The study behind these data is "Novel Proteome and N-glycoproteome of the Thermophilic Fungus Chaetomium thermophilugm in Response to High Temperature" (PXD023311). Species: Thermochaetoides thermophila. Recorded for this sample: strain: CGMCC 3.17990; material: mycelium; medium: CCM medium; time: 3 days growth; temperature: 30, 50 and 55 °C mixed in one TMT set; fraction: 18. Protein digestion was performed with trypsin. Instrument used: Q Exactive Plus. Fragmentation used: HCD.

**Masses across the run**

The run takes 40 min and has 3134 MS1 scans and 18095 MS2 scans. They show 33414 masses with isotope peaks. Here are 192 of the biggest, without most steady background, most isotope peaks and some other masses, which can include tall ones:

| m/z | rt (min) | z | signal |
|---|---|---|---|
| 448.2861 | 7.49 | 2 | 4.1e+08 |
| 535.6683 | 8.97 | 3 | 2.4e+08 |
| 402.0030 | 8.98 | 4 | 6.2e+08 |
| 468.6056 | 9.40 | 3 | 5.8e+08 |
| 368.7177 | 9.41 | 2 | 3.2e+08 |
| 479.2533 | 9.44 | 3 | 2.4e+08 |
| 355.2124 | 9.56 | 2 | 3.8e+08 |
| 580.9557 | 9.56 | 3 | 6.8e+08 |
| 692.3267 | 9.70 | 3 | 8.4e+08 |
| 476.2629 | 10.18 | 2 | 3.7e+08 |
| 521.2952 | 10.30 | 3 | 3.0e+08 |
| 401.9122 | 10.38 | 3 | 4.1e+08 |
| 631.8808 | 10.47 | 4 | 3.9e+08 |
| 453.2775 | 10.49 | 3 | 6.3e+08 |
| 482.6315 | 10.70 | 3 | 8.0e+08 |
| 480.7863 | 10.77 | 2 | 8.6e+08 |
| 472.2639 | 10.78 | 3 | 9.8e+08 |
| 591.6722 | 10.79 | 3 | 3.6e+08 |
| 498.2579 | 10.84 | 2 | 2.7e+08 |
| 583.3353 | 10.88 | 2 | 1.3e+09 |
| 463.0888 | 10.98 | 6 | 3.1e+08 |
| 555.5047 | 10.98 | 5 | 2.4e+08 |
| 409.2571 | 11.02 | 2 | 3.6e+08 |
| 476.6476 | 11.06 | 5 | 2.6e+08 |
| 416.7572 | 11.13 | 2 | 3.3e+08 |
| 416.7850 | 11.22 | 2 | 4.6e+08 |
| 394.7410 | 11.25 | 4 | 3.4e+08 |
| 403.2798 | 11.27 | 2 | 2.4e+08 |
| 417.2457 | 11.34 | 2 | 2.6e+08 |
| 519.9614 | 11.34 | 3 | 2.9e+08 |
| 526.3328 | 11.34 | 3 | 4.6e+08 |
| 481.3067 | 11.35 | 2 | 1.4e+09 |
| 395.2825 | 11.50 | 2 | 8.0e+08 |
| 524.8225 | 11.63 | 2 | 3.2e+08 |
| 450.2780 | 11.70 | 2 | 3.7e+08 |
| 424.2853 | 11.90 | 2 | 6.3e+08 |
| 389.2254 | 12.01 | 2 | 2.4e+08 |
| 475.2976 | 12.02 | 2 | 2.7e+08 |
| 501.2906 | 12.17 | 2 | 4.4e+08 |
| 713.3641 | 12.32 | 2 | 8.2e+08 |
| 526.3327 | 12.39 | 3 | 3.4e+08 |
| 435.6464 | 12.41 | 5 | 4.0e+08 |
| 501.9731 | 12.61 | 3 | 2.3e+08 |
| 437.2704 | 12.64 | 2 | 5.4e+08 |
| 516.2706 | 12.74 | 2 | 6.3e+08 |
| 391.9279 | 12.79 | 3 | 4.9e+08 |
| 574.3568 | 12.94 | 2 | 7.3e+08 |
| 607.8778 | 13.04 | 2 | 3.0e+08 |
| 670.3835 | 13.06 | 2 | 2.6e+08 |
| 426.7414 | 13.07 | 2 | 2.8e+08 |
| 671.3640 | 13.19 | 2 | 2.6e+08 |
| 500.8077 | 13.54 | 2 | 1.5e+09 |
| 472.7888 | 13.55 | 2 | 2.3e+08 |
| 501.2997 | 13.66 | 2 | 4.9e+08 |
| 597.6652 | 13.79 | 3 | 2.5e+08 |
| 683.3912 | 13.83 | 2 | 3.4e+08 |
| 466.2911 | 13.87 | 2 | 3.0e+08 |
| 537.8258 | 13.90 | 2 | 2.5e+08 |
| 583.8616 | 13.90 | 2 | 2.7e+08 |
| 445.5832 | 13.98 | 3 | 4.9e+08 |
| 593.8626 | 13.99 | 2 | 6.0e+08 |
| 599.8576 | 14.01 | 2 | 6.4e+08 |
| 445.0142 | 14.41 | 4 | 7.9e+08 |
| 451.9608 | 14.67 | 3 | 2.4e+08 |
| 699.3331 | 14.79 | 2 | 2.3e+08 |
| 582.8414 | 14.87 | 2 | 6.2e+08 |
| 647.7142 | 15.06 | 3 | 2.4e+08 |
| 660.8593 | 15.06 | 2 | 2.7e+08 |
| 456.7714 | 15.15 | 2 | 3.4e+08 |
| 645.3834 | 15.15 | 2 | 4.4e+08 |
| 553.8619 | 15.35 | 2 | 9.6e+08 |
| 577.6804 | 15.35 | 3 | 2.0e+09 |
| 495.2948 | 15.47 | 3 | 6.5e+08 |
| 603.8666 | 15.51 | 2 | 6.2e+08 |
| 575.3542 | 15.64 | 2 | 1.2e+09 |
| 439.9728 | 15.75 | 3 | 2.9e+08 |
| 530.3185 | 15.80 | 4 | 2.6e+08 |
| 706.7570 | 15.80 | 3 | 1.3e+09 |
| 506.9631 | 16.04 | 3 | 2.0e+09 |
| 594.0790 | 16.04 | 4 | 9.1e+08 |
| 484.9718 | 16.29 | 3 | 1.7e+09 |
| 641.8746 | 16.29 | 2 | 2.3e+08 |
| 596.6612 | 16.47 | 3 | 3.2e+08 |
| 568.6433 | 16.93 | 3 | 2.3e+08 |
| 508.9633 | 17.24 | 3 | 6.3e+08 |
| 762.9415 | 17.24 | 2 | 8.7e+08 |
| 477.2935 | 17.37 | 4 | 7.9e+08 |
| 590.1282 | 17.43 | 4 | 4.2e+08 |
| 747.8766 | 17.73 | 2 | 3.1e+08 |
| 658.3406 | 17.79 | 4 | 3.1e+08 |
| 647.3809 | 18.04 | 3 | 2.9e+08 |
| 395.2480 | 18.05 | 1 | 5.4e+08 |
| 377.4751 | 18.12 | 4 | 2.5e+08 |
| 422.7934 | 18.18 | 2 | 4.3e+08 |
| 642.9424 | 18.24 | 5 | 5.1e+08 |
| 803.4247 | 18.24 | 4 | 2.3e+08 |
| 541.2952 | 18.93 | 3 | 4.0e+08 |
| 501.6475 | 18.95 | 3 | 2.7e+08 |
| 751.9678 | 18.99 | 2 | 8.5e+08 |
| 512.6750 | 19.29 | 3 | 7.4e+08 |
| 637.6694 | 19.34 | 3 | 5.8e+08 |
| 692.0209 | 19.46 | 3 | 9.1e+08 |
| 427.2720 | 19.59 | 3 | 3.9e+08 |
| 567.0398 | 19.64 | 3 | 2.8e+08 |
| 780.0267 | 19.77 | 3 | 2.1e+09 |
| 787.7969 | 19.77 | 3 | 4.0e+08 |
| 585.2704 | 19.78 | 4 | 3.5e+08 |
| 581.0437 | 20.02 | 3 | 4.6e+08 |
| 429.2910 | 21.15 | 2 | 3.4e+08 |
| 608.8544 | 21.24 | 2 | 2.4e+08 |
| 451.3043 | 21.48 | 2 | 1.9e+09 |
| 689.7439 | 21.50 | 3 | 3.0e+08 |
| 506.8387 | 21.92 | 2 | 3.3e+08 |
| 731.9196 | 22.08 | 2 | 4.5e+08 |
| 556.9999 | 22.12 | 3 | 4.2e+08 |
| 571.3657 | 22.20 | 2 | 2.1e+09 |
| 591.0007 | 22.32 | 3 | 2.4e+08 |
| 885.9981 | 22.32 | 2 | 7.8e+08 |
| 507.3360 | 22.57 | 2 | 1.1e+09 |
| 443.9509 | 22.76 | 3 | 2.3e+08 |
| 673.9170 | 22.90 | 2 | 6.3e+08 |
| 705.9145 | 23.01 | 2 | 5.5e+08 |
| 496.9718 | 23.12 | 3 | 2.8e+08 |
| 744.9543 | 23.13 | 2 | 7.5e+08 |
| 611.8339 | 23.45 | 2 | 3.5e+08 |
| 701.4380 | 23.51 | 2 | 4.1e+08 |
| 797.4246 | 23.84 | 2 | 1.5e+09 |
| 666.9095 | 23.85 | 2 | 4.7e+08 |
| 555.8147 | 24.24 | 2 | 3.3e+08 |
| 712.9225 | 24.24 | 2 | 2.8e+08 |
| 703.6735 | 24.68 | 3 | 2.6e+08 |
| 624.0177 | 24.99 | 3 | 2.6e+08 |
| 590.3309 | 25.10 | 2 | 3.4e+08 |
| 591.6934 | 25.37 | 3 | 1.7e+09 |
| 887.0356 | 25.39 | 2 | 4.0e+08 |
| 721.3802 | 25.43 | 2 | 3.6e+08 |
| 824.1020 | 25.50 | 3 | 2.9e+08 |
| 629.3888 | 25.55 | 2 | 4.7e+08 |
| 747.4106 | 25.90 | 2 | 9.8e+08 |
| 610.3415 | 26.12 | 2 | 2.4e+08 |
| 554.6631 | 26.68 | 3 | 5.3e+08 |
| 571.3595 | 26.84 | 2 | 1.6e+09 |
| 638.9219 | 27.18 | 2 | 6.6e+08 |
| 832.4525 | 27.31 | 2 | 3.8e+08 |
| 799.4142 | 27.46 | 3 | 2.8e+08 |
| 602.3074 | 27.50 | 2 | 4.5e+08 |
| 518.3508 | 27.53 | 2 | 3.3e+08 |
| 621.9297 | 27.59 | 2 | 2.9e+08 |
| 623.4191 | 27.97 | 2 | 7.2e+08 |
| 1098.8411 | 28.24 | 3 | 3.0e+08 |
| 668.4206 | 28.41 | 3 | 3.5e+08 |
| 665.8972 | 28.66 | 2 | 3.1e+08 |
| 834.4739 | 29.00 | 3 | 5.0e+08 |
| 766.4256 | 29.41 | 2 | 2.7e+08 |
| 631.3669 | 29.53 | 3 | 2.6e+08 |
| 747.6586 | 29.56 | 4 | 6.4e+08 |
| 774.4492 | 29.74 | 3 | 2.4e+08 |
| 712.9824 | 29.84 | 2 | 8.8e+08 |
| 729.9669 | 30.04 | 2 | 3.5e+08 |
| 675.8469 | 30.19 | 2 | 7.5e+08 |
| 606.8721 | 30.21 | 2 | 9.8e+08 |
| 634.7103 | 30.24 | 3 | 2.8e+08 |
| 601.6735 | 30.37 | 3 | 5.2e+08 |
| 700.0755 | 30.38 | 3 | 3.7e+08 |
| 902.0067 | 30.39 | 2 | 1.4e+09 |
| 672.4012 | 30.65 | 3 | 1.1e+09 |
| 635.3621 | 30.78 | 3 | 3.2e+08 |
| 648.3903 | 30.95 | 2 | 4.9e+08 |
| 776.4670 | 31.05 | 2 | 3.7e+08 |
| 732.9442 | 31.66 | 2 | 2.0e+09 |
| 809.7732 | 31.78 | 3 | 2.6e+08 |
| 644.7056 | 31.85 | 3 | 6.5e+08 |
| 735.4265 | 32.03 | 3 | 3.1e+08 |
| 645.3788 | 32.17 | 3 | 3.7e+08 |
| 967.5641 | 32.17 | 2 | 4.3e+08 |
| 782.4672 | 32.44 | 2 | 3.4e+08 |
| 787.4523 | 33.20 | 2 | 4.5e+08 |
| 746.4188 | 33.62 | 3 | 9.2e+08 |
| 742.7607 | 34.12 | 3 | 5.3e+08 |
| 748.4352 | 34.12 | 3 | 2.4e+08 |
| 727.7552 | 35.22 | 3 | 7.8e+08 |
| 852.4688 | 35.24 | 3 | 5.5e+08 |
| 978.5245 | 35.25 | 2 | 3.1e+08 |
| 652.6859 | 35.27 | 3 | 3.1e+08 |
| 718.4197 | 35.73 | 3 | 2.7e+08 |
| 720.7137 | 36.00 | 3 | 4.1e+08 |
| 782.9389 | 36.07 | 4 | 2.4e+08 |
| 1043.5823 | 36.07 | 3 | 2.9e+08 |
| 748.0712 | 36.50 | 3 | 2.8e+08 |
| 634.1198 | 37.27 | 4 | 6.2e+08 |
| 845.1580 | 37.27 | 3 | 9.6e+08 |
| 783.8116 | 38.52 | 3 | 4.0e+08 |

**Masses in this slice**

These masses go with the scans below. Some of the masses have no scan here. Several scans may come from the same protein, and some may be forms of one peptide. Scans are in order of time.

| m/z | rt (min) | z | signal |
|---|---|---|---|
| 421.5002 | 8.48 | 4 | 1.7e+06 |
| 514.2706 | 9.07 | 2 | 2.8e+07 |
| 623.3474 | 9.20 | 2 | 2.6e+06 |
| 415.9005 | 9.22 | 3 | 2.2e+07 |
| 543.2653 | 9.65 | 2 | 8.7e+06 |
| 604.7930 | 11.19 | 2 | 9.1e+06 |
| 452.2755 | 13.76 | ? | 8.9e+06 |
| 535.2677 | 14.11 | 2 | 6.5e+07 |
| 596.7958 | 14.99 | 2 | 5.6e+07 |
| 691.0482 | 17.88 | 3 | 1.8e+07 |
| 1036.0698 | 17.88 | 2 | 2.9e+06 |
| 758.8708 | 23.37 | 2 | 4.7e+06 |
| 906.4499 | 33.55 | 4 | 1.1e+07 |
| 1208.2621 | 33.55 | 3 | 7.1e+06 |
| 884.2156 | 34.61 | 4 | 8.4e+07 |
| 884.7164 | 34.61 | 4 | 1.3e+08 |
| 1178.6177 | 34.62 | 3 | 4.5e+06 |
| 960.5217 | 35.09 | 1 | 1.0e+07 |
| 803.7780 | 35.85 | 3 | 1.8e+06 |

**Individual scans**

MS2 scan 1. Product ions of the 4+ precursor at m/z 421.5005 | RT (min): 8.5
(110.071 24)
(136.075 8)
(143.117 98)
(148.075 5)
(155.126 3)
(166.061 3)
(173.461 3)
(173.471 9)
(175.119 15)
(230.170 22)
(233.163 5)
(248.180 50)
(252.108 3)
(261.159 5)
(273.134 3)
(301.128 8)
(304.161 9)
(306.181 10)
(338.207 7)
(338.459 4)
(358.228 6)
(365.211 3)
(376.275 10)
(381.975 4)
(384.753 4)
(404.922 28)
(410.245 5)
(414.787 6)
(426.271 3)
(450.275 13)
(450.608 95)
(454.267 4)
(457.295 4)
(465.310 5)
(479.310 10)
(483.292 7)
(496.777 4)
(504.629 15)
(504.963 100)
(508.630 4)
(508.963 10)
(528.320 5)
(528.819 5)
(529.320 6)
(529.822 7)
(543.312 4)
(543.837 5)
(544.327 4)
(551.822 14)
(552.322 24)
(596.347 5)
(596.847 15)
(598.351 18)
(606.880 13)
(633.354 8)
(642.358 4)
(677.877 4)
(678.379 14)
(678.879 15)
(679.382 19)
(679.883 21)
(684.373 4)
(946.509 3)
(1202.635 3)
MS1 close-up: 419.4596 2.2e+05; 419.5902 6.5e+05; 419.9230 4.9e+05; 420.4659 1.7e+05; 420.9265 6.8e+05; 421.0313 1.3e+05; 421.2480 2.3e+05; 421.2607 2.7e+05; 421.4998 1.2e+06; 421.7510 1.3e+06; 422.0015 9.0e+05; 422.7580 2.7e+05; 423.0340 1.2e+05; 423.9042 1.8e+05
Best match: none found

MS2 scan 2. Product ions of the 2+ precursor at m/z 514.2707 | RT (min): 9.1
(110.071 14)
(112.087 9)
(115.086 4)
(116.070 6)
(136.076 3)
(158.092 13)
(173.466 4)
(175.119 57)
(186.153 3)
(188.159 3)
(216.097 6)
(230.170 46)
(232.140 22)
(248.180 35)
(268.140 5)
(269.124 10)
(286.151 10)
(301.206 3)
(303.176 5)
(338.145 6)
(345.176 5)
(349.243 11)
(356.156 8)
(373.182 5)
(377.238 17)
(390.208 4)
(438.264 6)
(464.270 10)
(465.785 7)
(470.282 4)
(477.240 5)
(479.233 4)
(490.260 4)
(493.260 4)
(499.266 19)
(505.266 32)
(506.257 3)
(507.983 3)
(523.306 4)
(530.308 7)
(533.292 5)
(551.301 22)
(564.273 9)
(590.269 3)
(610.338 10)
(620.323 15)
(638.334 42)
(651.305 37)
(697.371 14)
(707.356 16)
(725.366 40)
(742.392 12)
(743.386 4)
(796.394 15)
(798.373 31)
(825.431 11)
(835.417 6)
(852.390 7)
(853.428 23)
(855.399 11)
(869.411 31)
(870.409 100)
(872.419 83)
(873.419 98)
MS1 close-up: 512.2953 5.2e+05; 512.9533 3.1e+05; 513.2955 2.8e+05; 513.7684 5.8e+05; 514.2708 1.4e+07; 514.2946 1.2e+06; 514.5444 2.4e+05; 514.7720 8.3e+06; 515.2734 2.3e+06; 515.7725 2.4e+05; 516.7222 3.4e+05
Best match: [+229.1629]-FSSSSQR (0.99)
Assignments: 175.119 (y(1)) | 303.176 (y(2)) | 390.208 (y(3)) | 477.240 (y(4)) | 564.273 (y(5)) | 651.305 (y(6)) | 377.238 (b(1)) | 464.270 (b(2)) | 551.301 (b(3)) | 638.334 (b(4)) | 725.366 (b(5)) | 853.428 (b(6)) | 158.092 (y(1)-NH3) | 286.151 (y(2)-NH3) | 373.182 (y(3)-NH3) | 533.292 (b(3)-H2O) | 620.323 (b(4)-H2O) | 707.356 (b(5)-H2O) | 835.417 (b(6)-H2O) | 349.243 (a(1)) | 523.306 (a(3)) | 610.338 (a(4)) | 697.371 (a(5)) | 825.431 (a(6)) | 505.266 (parent-H2O²⁺) | 112.087 (immonium R-NH3) | 230.170 (intact tag)

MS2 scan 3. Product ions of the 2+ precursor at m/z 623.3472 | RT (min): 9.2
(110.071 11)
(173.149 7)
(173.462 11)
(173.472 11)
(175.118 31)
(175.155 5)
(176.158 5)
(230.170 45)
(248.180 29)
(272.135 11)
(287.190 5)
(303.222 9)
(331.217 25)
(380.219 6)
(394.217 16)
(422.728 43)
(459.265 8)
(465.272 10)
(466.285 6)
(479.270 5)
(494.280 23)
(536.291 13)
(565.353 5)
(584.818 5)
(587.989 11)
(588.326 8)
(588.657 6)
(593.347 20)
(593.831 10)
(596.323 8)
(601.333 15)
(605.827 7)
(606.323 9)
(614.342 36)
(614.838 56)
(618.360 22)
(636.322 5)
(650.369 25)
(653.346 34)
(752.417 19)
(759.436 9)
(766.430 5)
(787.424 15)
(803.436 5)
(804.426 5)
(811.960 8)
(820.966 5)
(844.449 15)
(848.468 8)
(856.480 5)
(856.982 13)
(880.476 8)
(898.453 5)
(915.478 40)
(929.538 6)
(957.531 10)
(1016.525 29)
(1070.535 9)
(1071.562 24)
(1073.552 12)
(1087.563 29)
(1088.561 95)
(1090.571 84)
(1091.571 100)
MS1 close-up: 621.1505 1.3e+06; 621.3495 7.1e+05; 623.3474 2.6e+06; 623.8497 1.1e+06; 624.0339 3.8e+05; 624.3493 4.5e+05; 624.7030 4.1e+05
Best match: [+229.1629]-TYVGHGINR (0.99)
Assignments: 175.118 (y(1)) | 459.265 (y(4)) | 596.323 (y(5)) | 653.346 (y(6)) | 752.417 (y(7)) | 915.478 (y(8)) | 331.217 (b(1)) | 494.280 (b(2)) | 593.347 (b(3)) | 650.369 (b(4)) | 787.424 (b(5)) | 394.217 (b(5)²⁺) | 844.449 (b(6)) | 422.728 (b(6)²⁺) | 957.531 (b(7)) | 479.270 (b(7)²⁺) | 536.291 (b(8)²⁺) | 272.135 (y(2)-NH3) | 636.322 (y(6)-NH3) | 898.453 (y(8)-NH3) | 303.222 (a(1)) | 466.285 (a(2)) | 565.353 (a(3)) | 759.436 (a(5)) | 929.538 (a(7)) | 614.342 (parent-H2O²⁺) | 614.838 (parent-NH3²⁺) | 110.071 (immonium H) | 230.170 (intact tag)

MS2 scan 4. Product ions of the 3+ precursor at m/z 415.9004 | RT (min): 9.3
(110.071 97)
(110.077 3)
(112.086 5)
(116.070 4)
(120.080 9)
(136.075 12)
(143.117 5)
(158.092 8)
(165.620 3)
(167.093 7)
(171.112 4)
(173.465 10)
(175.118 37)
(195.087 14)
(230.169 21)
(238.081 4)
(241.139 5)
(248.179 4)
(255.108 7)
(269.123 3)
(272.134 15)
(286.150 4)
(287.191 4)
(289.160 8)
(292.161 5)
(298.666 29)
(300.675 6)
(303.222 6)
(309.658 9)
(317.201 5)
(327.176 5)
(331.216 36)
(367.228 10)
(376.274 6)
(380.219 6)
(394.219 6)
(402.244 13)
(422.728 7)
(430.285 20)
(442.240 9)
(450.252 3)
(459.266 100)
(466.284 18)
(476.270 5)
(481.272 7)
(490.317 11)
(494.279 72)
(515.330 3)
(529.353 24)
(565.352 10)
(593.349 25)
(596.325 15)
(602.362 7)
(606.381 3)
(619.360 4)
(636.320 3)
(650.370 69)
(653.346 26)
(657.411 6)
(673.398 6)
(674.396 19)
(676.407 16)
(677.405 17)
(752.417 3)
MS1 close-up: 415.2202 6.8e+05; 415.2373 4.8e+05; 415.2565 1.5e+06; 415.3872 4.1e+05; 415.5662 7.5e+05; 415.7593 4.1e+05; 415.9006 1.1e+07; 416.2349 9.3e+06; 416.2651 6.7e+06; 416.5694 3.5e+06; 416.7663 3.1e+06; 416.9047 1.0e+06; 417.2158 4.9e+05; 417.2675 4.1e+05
The same neutral mass as scan 3, in a different charge state and at about the same time. The peaks in common include that scan's b(4), b(5)²⁺, b(6)²⁺, y(1), y(4), y(5), y(6) and y(7).
Best match: [+229.1629]-TYVGHGINR (0.99)
Assignments: 175.118 (y(1)) | 289.160 (y(2)) | 402.244 (y(3)) | 459.266 (y(4)) | 596.325 (y(5)) | 298.666 (y(5)²⁺) | 653.346 (y(6)) | 327.176 (y(6)²⁺) | 752.417 (y(7)) | 331.216 (b(1)) | 494.279 (b(2)) | 593.349 (b(3)) | 650.370 (b(4)) | 394.219 (b(5)²⁺) | 422.728 (b(6)²⁺) | 158.092 (y(1)-NH3) | 272.134 (y(2)-NH3) | 442.240 (y(4)-NH3) | 636.320 (y(6)-NH3) | 476.270 (b(2)-H2O) | 303.222 (a(1)) | 466.284 (a(2)) | 565.352 (a(3)) | 143.117 (internal GI-CO) | 167.093 (internal GH-CO) | 171.112 (internal GI) | 195.087 (internal GH) | 110.071 (immonium H) | 112.086 (immonium R-NH3) | 136.075 (immonium Y) | 230.169 (intact tag)

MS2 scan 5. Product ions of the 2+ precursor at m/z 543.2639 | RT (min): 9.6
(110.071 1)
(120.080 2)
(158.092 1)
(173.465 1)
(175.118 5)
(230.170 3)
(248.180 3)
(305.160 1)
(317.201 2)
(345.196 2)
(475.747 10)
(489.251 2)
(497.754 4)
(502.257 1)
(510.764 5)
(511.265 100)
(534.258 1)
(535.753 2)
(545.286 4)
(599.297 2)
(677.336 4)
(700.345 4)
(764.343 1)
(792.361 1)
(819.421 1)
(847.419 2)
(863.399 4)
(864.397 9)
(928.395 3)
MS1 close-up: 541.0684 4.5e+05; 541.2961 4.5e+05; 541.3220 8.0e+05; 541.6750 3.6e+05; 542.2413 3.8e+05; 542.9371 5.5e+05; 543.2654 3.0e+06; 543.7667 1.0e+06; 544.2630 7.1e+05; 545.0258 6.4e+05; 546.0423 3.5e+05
Best match: [+229.1629]-DGM[+15.9949]NTFR (0.90)
Assignments: 175.118 (y(1)) | 345.196 (b(1)) | 764.343 (b(5)) | 158.092 (y(1)-NH3) | 305.160 (y(2)-NH3) | 677.336 (y(6)-CH4SO) | 599.297 (b(4)-CH4SO) | 700.345 (b(5)-CH4SO) | 847.419 (b(6)-CH4SO) | 317.201 (a(1)) | 511.265 (parent-CH4SO²⁺) | 534.258 (parent-H2O²⁺) | 120.080 (immonium F) | 230.170 (intact tag)

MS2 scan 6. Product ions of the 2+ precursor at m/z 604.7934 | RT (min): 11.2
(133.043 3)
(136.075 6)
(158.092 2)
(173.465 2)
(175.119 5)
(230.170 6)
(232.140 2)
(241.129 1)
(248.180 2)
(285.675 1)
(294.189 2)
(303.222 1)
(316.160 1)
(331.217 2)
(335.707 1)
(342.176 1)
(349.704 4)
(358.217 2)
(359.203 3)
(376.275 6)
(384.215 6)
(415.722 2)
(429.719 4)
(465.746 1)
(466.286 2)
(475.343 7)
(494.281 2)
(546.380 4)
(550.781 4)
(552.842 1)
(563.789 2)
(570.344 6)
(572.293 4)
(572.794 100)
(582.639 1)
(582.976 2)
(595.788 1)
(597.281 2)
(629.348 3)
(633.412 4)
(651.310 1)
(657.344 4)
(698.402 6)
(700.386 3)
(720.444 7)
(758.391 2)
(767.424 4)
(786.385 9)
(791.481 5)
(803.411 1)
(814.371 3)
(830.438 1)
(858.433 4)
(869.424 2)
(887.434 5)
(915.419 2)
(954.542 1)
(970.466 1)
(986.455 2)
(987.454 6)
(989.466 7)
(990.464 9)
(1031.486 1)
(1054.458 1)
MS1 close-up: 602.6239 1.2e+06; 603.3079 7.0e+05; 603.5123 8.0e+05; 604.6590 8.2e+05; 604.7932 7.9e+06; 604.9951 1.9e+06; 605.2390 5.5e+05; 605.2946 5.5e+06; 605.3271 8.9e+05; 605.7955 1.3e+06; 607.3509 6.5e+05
Best match: [+229.1629]-TYYETM[+15.9949]R (0.90)
Assignments: 175.119 (y(1)) | 331.217 (b(1)) | 494.281 (b(2)) | 657.344 (b(3)) | 786.385 (b(4)) | 887.434 (b(5)) | 158.092 (y(1)-NH3) | 359.203 (y(3)-CH4SO) | 651.310 (y(5)-CH4SO) | 814.371 (y(6)-CH4SO) | 869.424 (b(5)-H2O) | 970.466 (b(6)-CH4SO) | 303.222 (a(1)) | 466.286 (a(2)) | 629.348 (a(3)) | 758.391 (a(4)) | 572.794 (parent-CH4SO²⁺) | 595.788 (parent-H2O²⁺) | 136.075 (immonium Y) | 230.170 (intact tag)

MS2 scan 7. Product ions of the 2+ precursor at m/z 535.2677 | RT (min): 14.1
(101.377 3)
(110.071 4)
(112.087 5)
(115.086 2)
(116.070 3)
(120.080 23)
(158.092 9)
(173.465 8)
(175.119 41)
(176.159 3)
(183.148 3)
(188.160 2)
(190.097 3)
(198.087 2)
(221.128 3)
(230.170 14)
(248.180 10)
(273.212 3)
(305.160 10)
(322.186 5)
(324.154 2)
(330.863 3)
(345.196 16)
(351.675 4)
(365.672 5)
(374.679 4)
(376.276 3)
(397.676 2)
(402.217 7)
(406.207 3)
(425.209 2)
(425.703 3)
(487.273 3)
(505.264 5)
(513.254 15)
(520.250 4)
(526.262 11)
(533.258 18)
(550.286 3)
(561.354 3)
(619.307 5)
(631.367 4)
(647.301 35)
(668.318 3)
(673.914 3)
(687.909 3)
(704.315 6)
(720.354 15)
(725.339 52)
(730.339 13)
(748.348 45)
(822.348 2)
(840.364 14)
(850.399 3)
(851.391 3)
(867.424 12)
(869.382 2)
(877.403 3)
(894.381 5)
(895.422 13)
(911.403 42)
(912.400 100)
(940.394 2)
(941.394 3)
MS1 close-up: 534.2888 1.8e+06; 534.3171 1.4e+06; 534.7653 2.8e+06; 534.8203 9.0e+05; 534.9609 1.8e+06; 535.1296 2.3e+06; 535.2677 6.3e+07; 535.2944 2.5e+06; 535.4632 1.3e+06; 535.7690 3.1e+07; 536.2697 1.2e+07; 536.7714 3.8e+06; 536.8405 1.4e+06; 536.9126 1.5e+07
Relative to scan 5, this peptide measures about 15.99 Da lighter. The peaks in common include that scan's b(1) and y(1). Shifted by that mass: that scan's b(5) to 748.348.
Best match: [+229.1629]-DGMNTFR (0.99)
Assignments: 175.119 (y(1)) | 322.186 (y(2)) | 668.318 (y(5)) | 725.339 (y(6)) | 345.196 (b(1)) | 402.217 (b(2)) | 533.258 (b(3)) | 647.301 (b(4)) | 748.348 (b(5)) | 895.422 (b(6)) | 158.092 (y(1)-NH3) | 305.160 (y(2)-NH3) | 406.207 (y(3)-NH3) | 520.250 (y(4)-NH3) | 730.339 (b(5)-H2O) | 877.403 (b(6)-H2O) | 505.264 (a(3)) | 619.307 (a(4)) | 720.354 (a(5)) | 867.424 (a(6)) | 526.262 (parent-H2O²⁺) | 112.087 (immonium R-NH3) | 120.080 (immonium F) | 230.170 (intact tag)

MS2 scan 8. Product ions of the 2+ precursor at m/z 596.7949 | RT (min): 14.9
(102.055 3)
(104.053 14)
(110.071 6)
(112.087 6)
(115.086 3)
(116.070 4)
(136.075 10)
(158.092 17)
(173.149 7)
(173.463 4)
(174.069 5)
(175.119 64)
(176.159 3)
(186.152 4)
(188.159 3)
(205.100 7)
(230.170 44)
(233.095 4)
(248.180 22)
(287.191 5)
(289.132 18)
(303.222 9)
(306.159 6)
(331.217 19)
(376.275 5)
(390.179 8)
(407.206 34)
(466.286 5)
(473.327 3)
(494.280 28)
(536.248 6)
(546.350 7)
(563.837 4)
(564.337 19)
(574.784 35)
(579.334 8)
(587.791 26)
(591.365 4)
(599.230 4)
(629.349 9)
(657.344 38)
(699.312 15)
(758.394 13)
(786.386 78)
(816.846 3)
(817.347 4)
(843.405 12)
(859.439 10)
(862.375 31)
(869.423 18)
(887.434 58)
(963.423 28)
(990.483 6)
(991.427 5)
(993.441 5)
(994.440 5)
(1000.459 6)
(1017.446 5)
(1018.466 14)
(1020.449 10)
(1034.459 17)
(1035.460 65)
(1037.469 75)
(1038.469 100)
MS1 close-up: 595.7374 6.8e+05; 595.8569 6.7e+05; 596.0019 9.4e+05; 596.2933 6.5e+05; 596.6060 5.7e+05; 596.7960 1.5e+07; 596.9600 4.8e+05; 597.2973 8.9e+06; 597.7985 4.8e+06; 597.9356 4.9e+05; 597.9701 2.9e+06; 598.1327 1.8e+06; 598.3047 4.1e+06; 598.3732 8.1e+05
Relative to scan 6, this peptide measures about 16.00 Da lighter. Shared peaks include that scan's b(1), b(2), b(3), b(4), b(5) and y(1).
Best match: [+229.1629]-TYYETMR (0.99)
Assignments: 175.119 (y(1)) | 306.159 (y(2)) | 407.206 (y(3)) | 536.248 (y(4)) | 699.312 (y(5)) | 862.375 (y(6)) | 331.217 (b(1)) | 494.280 (b(2)) | 657.344 (b(3)) | 786.386 (b(4)) | 887.434 (b(5)) | 1018.466 (b(6)) | 158.092 (y(1)-NH3) | 289.132 (y(2)-NH3) | 390.179 (y(3)-NH3) | 869.423 (b(5)-H2O) | 1000.459 (b(6)-H2O) | 303.222 (a(1)) | 466.286 (a(2)) | 629.349 (a(3)) | 758.394 (a(4)) | 859.439 (a(5)) | 990.483 (a(6)) | 587.791 (parent-H2O²⁺) | 205.100 (internal TM-CO) | 233.095 (internal TM) | 102.055 (immonium E) | 104.053 (immonium M) | 112.087 (immonium R-NH3) | 136.075 (immonium Y) | 230.170 (intact tag)

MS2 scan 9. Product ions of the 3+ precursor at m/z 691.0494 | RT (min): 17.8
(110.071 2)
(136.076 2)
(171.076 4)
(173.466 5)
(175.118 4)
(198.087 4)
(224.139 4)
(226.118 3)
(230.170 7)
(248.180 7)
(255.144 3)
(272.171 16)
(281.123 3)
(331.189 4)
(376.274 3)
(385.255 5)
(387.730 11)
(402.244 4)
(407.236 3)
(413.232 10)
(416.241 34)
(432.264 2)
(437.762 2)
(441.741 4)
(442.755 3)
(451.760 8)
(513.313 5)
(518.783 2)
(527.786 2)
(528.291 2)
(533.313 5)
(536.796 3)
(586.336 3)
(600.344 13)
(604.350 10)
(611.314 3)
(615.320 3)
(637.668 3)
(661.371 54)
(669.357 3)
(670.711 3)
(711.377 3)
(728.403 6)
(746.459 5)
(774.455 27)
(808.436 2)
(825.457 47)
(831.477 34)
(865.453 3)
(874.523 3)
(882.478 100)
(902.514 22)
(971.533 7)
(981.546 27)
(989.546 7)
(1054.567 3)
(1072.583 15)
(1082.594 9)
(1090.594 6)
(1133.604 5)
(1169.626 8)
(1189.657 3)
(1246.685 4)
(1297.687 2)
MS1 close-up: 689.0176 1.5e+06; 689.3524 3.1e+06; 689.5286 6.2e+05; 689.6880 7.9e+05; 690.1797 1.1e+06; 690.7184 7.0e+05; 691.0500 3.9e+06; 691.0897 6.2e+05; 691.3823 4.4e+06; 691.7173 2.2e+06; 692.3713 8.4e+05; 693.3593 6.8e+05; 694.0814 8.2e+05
Best match: [+229.1629]-TTTAGLGASTVGPQSQLPR (0.99)
Assignments: 175.118 (y(1)) | 272.171 (y(2)) | 385.255 (y(3)) | 513.313 (y(4)) | 600.344 (y(5)) | 728.403 (y(6)) | 825.457 (y(7)) | 413.232 (y(7)²⁺) | 882.478 (y(8)) | 441.741 (y(8)²⁺) | 981.546 (y(9)) | 1082.594 (y(10)) | 1169.626 (y(11)) | 1297.687 (y(13)) | 432.264 (b(2)) | 533.313 (b(3)) | 604.350 (b(4)) | 661.371 (b(5)) | 774.455 (b(6)) | 831.477 (b(7)) | 902.514 (b(8)) | 989.546 (b(9)) | 1090.594 (b(10)) | 1189.657 (b(11)) | 1246.685 (b(12)) | 255.144 (y(2)-NH3) | 711.377 (y(6)-NH3) | 808.436 (y(7)-NH3) | 865.453 (y(8)-NH3) | 586.336 (b(4)-H2O) | 971.533 (b(9)-H2O) | 1072.583 (b(10)-H2O) | 746.459 (a(6)) | 874.523 (a(8)) | 226.118 (internal PQ) | 230.170 (intact tag)

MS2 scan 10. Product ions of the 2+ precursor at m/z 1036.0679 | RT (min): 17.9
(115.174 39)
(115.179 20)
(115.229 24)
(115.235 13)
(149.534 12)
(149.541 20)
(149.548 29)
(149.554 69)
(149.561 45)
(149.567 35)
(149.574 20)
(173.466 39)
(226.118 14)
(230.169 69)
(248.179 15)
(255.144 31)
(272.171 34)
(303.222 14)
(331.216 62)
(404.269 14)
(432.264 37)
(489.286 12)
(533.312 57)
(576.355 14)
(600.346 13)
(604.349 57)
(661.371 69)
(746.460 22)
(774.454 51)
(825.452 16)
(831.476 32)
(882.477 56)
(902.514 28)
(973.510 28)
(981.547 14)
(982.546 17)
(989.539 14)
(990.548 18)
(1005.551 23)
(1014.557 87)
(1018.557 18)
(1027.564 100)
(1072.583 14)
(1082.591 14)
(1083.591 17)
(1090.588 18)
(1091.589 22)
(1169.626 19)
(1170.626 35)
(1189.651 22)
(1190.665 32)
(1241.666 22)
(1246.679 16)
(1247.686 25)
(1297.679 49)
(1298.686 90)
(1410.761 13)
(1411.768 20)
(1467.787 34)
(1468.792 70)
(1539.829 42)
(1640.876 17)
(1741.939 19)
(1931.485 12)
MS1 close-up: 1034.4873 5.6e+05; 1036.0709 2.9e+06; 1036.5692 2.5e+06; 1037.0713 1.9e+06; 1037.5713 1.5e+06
Same neutral mass as scan 9, at another charge and at about the same time. The peaks in common include that scan's y(2), y(5), y(7), y(8), y(9), y(10), y(11) and y(13).
Best match: [+229.1629]-TTTAGLGASTVGPQSQLPR (0.99)
Assignments: 272.171 (y(2)) | 600.346 (y(5)) | 825.452 (y(7)) | 882.477 (y(8)) | 981.547 (y(9)) | 1082.591 (y(10)) | 1169.626 (y(11)) | 1297.679 (y(13)) | 1410.761 (y(14)) | 1467.787 (y(15)) | 331.216 (b(1)) | 432.264 (b(2)) | 533.312 (b(3)) | 604.349 (b(4)) | 661.371 (b(5)) | 774.454 (b(6)) | 831.476 (b(7)) | 902.514 (b(8)) | 989.539 (b(9)) | 1090.588 (b(10)) | 1189.651 (b(11)) | 1246.679 (b(12)) | 255.144 (y(2)-NH3) | 1072.583 (b(10)-H2O) | 303.222 (a(1)) | 404.269 (a(2)) | 576.355 (a(4)) | 746.460 (a(6)) | 1027.564 (parent-NH3²⁺) | 226.118 (internal PQ) | 230.169 (intact tag) | 982.546 (y(9) 13C) | 1083.591 (y(10) 13C) | 1091.589 (b(10) 13C) | 1190.665 (b(11) 13C) | 1411.768 (y(14) 13C)

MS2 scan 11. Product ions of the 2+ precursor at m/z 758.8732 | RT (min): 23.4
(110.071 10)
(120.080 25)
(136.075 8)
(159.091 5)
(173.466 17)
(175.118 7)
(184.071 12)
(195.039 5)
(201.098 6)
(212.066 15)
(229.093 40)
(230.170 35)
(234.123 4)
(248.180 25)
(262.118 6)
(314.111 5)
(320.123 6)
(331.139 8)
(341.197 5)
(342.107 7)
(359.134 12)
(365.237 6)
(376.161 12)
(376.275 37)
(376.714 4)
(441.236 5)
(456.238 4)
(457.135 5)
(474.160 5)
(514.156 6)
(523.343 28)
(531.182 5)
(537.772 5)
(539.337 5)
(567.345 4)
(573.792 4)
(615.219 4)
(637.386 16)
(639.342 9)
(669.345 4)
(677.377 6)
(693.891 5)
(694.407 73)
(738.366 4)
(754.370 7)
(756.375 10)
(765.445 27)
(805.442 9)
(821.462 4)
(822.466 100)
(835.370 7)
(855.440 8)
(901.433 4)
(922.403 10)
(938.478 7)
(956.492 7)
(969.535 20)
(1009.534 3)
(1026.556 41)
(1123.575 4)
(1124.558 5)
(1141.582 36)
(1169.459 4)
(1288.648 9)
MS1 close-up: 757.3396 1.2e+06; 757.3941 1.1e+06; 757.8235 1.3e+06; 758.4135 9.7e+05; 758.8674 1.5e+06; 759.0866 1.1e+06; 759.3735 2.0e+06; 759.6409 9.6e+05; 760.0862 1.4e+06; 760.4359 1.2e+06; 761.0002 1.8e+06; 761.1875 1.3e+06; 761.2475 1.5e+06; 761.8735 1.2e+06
Best match: NNFDGFGAGNFK[+229.1629] (0.99)
Assignments: 376.275 (y(1)) | 523.343 (y(2)) | 637.386 (y(3)) | 694.407 (y(4)) | 765.445 (y(5)) | 822.466 (y(6)) | 969.535 (y(7)) | 1026.556 (y(8)) | 1141.582 (y(9)) | 1288.648 (y(10)) | 229.093 (b(2)) | 376.161 (b(3)) | 677.377 (y(4)-NH3) | 805.442 (y(6)-NH3) | 1009.534 (y(8)-NH3) | 1123.575 (y(9)-H2O) | 1124.558 (y(9)-NH3) | 212.066 (b(2)-NH3) | 359.134 (b(3)-NH3) | 474.160 (b(4)-NH3) | 531.182 (b(5)-NH3) | 201.098 (a(2)) | 234.123 (internal NF-CO) | 262.118 (internal NF) | 320.123 (internal FDG) | 120.080 (immonium F) | 230.170 (intact tag)

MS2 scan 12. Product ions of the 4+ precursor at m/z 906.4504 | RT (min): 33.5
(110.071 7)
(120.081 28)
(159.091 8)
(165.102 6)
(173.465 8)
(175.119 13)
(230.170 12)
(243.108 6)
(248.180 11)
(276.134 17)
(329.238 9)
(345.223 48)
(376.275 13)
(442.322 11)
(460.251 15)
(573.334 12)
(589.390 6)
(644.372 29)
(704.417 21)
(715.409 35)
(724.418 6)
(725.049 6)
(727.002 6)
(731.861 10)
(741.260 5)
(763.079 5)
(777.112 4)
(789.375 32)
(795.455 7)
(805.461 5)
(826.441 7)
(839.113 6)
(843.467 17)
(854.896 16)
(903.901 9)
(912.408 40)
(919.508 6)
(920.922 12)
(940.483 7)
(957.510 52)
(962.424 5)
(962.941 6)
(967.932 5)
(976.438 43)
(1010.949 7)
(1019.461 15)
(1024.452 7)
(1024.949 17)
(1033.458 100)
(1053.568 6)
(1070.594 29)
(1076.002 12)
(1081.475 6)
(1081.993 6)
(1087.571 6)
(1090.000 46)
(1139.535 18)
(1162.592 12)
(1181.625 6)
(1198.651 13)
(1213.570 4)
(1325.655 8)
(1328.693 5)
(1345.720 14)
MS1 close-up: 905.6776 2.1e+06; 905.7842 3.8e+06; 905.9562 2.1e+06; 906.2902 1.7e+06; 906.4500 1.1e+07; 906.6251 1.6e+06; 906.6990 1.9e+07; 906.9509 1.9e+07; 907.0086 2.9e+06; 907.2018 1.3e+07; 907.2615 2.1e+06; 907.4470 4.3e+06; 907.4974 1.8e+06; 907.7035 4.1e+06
Best match: [+229.1629]-VIFDTNNEYHDMDQNLVFQLNQAAIDGIR (0.99)
Assignments: 175.119 (y(1)) | 345.223 (y(3)) | 460.251 (y(4)) | 573.334 (y(5)) | 644.372 (y(6)) | 715.409 (y(7)) | 843.467 (y(8)) | 957.510 (y(9)) | 1070.594 (y(10)) | 1198.651 (y(11)) | 1345.720 (y(12)) | 329.238 (b(1)) | 442.322 (b(2)) | 589.390 (b(3)) | 704.417 (b(4)) | 805.461 (b(5)) | 919.508 (b(6)) | 1162.592 (b(8)) | 1325.655 (b(9)) | 731.861 (b(10)²⁺) | 789.375 (b(11)²⁺) | 854.896 (b(12)²⁺) | 912.408 (b(13)²⁺) | 976.438 (b(14)²⁺) | 1033.458 (b(15)²⁺) | 1090.000 (b(16)²⁺) | 1139.535 (b(17)²⁺) | 826.441 (y(8)-NH3) | 940.483 (y(9)-NH3) | 1053.568 (y(10)-NH3) | 1181.625 (y(11)-NH3) | 1328.693 (y(12)-NH3) | 903.901 (b(13)-NH3²⁺) | 967.932 (b(14)-NH3²⁺) | 1024.452 (b(15)-H2O²⁺) | 1024.949 (b(15)-NH3²⁺) | 243.108 (internal QN) | 276.134 (internal FQ) | 110.071 (immonium H) | 120.081 (immonium F) | 230.170 (intact tag)

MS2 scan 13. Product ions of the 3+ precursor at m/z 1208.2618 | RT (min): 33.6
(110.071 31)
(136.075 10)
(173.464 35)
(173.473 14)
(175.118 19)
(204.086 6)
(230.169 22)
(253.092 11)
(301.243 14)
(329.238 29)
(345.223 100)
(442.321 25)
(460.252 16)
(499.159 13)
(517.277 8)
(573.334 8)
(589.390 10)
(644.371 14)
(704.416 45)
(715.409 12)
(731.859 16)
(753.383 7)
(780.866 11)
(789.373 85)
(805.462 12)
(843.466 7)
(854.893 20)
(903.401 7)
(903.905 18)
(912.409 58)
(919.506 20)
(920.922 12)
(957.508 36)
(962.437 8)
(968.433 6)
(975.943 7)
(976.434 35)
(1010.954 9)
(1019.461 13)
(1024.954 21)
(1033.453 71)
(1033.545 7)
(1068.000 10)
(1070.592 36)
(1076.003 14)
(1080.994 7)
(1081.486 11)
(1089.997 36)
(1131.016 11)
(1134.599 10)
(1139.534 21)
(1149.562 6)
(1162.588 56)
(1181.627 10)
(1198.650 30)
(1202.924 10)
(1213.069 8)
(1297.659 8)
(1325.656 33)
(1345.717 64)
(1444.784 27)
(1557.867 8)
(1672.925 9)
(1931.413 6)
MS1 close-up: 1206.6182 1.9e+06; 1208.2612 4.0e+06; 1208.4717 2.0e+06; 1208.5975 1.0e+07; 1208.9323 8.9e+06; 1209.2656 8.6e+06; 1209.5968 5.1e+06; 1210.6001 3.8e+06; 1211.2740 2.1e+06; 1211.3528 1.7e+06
The same neutral mass as scan 12, at another charge and at about the same time. Shared peaks include that scan's y(5), y(6), y(7), y(8), y(9), y(10), y(11) and y(12).
Best match: [+229.1629]-VIFDTNNEYHDMDQNLVFQLNQAAIDGIR (0.99)
Assignments: 175.118 (y(1)) | 345.223 (y(3)) | 460.252 (y(4)) | 573.334 (y(5)) | 644.371 (y(6)) | 715.409 (y(7)) | 843.466 (y(8)) | 957.508 (y(9)) | 1070.592 (y(10)) | 1198.650 (y(11)) | 1345.717 (y(12)) | 1444.784 (y(13)) | 1557.867 (y(14)) | 1149.562 (y(20)²⁺) | 329.238 (b(1)) | 442.321 (b(2)) | 589.390 (b(3)) | 704.416 (b(4)) | 805.462 (b(5)) | 919.506 (b(6)) | 1033.545 (b(7)) | 1162.588 (b(8)) | 1325.656 (b(9)) | 731.859 (b(10)²⁺) | 789.373 (b(11)²⁺) | 854.893 (b(12)²⁺) | 912.409 (b(13)²⁺) | 976.434 (b(14)²⁺) | 1033.453 (b(15)²⁺) | 1089.997 (b(16)²⁺) | 1139.534 (b(17)²⁺) | 1213.069 (b(18)²⁺) | 1181.627 (y(11)-NH3) | 780.866 (b(11)-NH3²⁺) | 903.401 (b(13)-H2O²⁺) | 1080.994 (b(16)-H2O²⁺) | 1081.486 (b(16)-NH3²⁺) | 1131.016 (b(17)-NH3²⁺) | 301.243 (a(1)) | 1134.599 (a(8)) | 1297.659 (a(9)) | 253.092 (internal HD) | 499.159 (internal HDMD) | 110.071 (immonium H) | 136.075 (immonium Y) | 230.169 (intact tag)

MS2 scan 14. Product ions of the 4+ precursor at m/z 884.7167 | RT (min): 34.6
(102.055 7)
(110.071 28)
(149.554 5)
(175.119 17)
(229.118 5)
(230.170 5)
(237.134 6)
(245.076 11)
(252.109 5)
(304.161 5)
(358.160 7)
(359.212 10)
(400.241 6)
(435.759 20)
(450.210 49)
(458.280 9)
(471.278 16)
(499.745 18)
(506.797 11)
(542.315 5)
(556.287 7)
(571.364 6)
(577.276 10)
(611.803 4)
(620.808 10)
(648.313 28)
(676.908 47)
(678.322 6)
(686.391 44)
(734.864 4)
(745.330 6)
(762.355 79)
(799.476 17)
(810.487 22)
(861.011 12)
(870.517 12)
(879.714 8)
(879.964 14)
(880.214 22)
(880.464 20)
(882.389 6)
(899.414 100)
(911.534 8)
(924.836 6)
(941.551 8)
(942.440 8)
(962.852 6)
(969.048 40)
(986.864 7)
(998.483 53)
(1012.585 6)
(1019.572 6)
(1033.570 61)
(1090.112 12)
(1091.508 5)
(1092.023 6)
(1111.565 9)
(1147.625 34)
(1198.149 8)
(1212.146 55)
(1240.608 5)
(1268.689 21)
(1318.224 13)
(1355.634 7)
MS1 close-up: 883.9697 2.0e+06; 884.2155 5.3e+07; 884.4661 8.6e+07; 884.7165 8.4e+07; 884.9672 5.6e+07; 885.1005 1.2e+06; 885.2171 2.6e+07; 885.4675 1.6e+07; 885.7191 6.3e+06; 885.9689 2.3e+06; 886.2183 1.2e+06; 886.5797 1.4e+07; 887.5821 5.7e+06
Best match: [+229.1629]-EVLDIAAAALRPGITTDEIDEIVHNAC[+57.0215]IER picked at isotope +2 (0.99)
Assignments: 175.119 (y(1)) | 304.161 (y(2)) | 577.276 (y(4)) | 648.313 (y(5)) | 762.355 (y(6)) | 899.414 (y(7)) | 450.210 (y(7)²⁺) | 998.483 (y(8)) | 499.745 (y(8)²⁺) | 1111.565 (y(9)) | 556.287 (y(9)²⁺) | 1240.608 (y(10)) | 620.808 (y(10)²⁺) | 1355.634 (y(11)) | 678.322 (y(11)²⁺) | 734.864 (y(12)²⁺) | 359.212 (b(1)) | 458.280 (b(2)) | 571.364 (b(3)) | 686.391 (b(4)) | 799.476 (b(5)) | 870.517 (b(6)) | 941.551 (b(7)) | 1012.585 (b(8)) | 676.908 (b(11)²⁺) | 810.487 (b(14)²⁺) | 861.011 (b(15)²⁺) | 911.534 (b(16)²⁺) | 969.048 (b(17)²⁺) | 1033.570 (b(18)²⁺) | 1090.112 (b(19)²⁺) | 1147.625 (b(20)²⁺) | 1212.146 (b(21)²⁺) | 1268.689 (b(22)²⁺) | 1318.224 (b(23)²⁺) | 924.836 (b(24)³⁺) | 962.852 (b(25)³⁺) | 745.330 (y(6)-NH3) | 882.389 (y(7)-NH3) | 611.803 (y(10)-H2O²⁺) | 879.714 (parent-H2O⁴⁺) | 879.964 (parent-NH3⁴⁺) | 229.118 (internal LD) | 237.134 (internal VH) | 245.076 (internal DE) | 252.109 (internal HN) | 358.160 (internal DEI) | 102.055 (immonium E) | 110.071 (immonium H) | 230.170 (intact tag) | 880.214 (parent-NH3⁴⁺ 13C) | 880.464 (parent-NH3⁴⁺ 13C2)

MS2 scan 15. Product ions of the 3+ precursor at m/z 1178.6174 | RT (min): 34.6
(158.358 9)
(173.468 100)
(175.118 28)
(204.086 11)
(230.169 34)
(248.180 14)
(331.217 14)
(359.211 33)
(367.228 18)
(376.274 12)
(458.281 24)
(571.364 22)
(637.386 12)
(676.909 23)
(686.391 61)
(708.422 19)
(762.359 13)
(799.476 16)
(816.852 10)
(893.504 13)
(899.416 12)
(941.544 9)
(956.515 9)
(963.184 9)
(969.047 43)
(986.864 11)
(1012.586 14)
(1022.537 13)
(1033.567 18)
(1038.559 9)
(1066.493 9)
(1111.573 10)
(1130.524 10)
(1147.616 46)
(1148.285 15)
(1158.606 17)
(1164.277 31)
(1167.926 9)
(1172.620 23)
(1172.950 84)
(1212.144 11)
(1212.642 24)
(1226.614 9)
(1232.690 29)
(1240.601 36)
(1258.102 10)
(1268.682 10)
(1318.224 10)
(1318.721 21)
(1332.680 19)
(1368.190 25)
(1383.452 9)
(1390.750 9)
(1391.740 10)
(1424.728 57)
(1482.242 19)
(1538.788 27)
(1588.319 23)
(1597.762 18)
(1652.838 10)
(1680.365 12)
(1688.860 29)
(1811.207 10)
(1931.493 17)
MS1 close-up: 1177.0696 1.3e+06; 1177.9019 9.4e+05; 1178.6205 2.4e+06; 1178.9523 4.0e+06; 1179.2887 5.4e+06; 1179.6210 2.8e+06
Best match: [+229.1629]-EVLDIAAAALRPGITTDEIDEIVHNAC[+57.0215]IER (0.99)
Assignments: 175.118 (y(1)) | 762.359 (y(6)) | 899.416 (y(7)) | 1111.573 (y(9)) | 1240.601 (y(10)) | 1597.762 (y(13)) | 1332.680 (y(24)²⁺) | 1368.190 (y(25)²⁺) | 1424.728 (y(26)²⁺) | 1482.242 (y(27)²⁺) | 1538.788 (y(28)²⁺) | 1588.319 (y(29)²⁺) | 359.211 (b(1)) | 458.281 (b(2)) | 571.364 (b(3)) | 686.391 (b(4)) | 799.476 (b(5)) | 941.544 (b(7)) | 1012.586 (b(8)) | 676.909 (b(11)²⁺) | 969.047 (b(17)²⁺) | 1033.567 (b(18)²⁺) | 1147.616 (b(20)²⁺) | 1212.144 (b(21)²⁺) | 1268.682 (b(22)²⁺) | 1318.224 (b(23)²⁺) | 1680.365 (b(29)²⁺) | 331.217 (a(1)) | 1172.620 (parent-H2O³⁺) | 1172.950 (parent-NH3³⁺) | 230.169 (intact tag) | 1212.642 (b(21)²⁺ 13C) | 1318.721 (b(23)²⁺ 13C)

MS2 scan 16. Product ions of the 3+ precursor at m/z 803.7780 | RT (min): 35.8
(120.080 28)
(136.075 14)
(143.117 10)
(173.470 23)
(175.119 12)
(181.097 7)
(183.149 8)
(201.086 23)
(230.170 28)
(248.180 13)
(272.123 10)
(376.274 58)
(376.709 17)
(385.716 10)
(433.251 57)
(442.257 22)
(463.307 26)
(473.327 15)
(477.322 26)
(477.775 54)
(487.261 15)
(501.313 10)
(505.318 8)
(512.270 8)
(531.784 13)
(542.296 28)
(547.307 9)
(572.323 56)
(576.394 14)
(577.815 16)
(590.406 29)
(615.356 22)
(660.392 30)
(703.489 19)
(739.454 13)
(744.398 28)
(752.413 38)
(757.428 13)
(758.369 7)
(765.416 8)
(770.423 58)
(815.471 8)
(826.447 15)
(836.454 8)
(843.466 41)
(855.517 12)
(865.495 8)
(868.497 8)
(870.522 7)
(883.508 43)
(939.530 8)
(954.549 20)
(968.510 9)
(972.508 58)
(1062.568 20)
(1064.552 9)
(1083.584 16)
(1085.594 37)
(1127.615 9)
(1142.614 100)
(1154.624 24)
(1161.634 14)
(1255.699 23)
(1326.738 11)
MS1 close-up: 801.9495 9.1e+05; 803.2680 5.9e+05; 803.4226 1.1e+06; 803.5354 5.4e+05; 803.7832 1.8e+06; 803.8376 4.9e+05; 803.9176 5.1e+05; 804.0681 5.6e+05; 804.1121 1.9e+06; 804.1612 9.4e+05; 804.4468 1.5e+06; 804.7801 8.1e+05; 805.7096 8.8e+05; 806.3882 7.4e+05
Best match: [+229.1629]-DGGLPTIAEALGIEVENGGLVR (0.99)
Assignments: 175.119 (y(1)) | 501.313 (y(5)) | 615.356 (y(6)) | 744.398 (y(7)) | 843.466 (y(8)) | 972.508 (y(9)) | 1085.594 (y(10)) | 1142.614 (y(11)) | 1255.699 (y(12)) | 1326.738 (y(13)) | 572.323 (b(4)) | 770.423 (b(6)) | 883.508 (b(7)) | 954.549 (b(8)) | 1083.584 (b(9)) | 1154.624 (b(10)) | 826.447 (y(8)-NH3) | 752.413 (b(6)-H2O) | 865.495 (b(7)-H2O) | 855.517 (a(7)) | 201.086 (internal AE) | 272.123 (internal AEA) | 512.270 (internal PTIAE) | 230.170 (intact tag)

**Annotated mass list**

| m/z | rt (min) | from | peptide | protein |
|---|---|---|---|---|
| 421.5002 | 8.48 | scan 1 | no label | - |
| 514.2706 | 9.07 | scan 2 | [+229.1629]-FSSSSQR | Pru domain-containing protein (G0SCN9) |
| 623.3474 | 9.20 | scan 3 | [+229.1629]-TYVGHGINR | Methionine aminopeptidase (G0S2M9) |
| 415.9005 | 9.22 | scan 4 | [+229.1629]-TYVGHGINR | Methionine aminopeptidase (G0S2M9) |
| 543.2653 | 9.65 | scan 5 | [+229.1629]-DGM[+15.9949]NTFR | cellulase (G0SC45) |
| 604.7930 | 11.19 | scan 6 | [+229.1629]-TYYETM[+15.9949]R | 4-hydroxyphenylpyruvate dioxygenase (G0RZE7) |
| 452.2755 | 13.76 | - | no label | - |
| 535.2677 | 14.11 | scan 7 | [+229.1629]-DGMNTFR | cellulase (G0SC45) |
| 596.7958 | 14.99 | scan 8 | [+229.1629]-TYYETMR | 4-hydroxyphenylpyruvate dioxygenase (G0RZE7) |
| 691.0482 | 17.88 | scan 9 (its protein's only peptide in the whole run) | [+229.1629]-TTTAGLGASTVGPQSQLPR | NSP1 (rests on one peptide) |
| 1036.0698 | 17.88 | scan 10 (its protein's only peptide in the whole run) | [+229.1629]-TTTAGLGASTVGPQSQLPR | NSP1 (rests on one peptide) |
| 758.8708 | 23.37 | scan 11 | NNFDGFGAGNFK[+229.1629] | 4-hydroxyphenylpyruvate dioxygenase (G0RZE7) |
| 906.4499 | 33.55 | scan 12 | [+229.1629]-VIFDTNNEYHDMDQNLVFQLNQAAIDGIR | cellulase (G0SC45) |
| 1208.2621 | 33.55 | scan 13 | [+229.1629]-VIFDTNNEYHDMDQNLVFQLNQAAIDGIR | cellulase (G0SC45) |
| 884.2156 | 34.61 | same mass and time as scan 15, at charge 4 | [+229.1629]-EVLDIAAAALRPGITTDEIDEIVHNAC[+57.0215]IER | Methionine aminopeptidase (G0S2M9) |
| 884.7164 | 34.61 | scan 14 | [+229.1629]-EVLDIAAAALRPGITTDEIDEIVHNAC[+57.0215]IER picked at isotope +2 | Methionine aminopeptidase (G0S2M9) |
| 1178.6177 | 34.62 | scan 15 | [+229.1629]-EVLDIAAAALRPGITTDEIDEIVHNAC[+57.0215]IER | Methionine aminopeptidase (G0S2M9) |
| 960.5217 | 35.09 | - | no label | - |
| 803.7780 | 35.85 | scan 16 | [+229.1629]-DGGLPTIAEALGIEVENGGLVR | Pru domain-containing protein (G0SCN9) |

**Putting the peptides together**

- Scans 2 and 16: 2 peptides of Pru domain-containing protein (CTHT_0057900, G0SCN9, Chaetomium thermophilum). These scans cover residues 94-100 and 350-371 of its 400 residues.
- Scans 3, 4, 14 and 15: 2 peptides of Methionine aminopeptidase (CTHT_0017810, G0S2M9, Chaetomium thermophilum). These scans cover residues 99-128 and 244-252 of its 352 residues.
- Scans 5, 7, 12 and 13: 2 peptides of cellulase (CTHT_0055880, G0SC45, Chaetomium thermophilum). These scans cover residues 131-137 and 214-242 of its 385 residues.
- Scans 6, 8 and 11: 2 peptides of 4-hydroxyphenylpyruvate dioxygenase (CTHT_0002700, G0RZE7, Chaetomium thermophilum). These scans cover residues 314-320 and 376-387 of its 403 residues.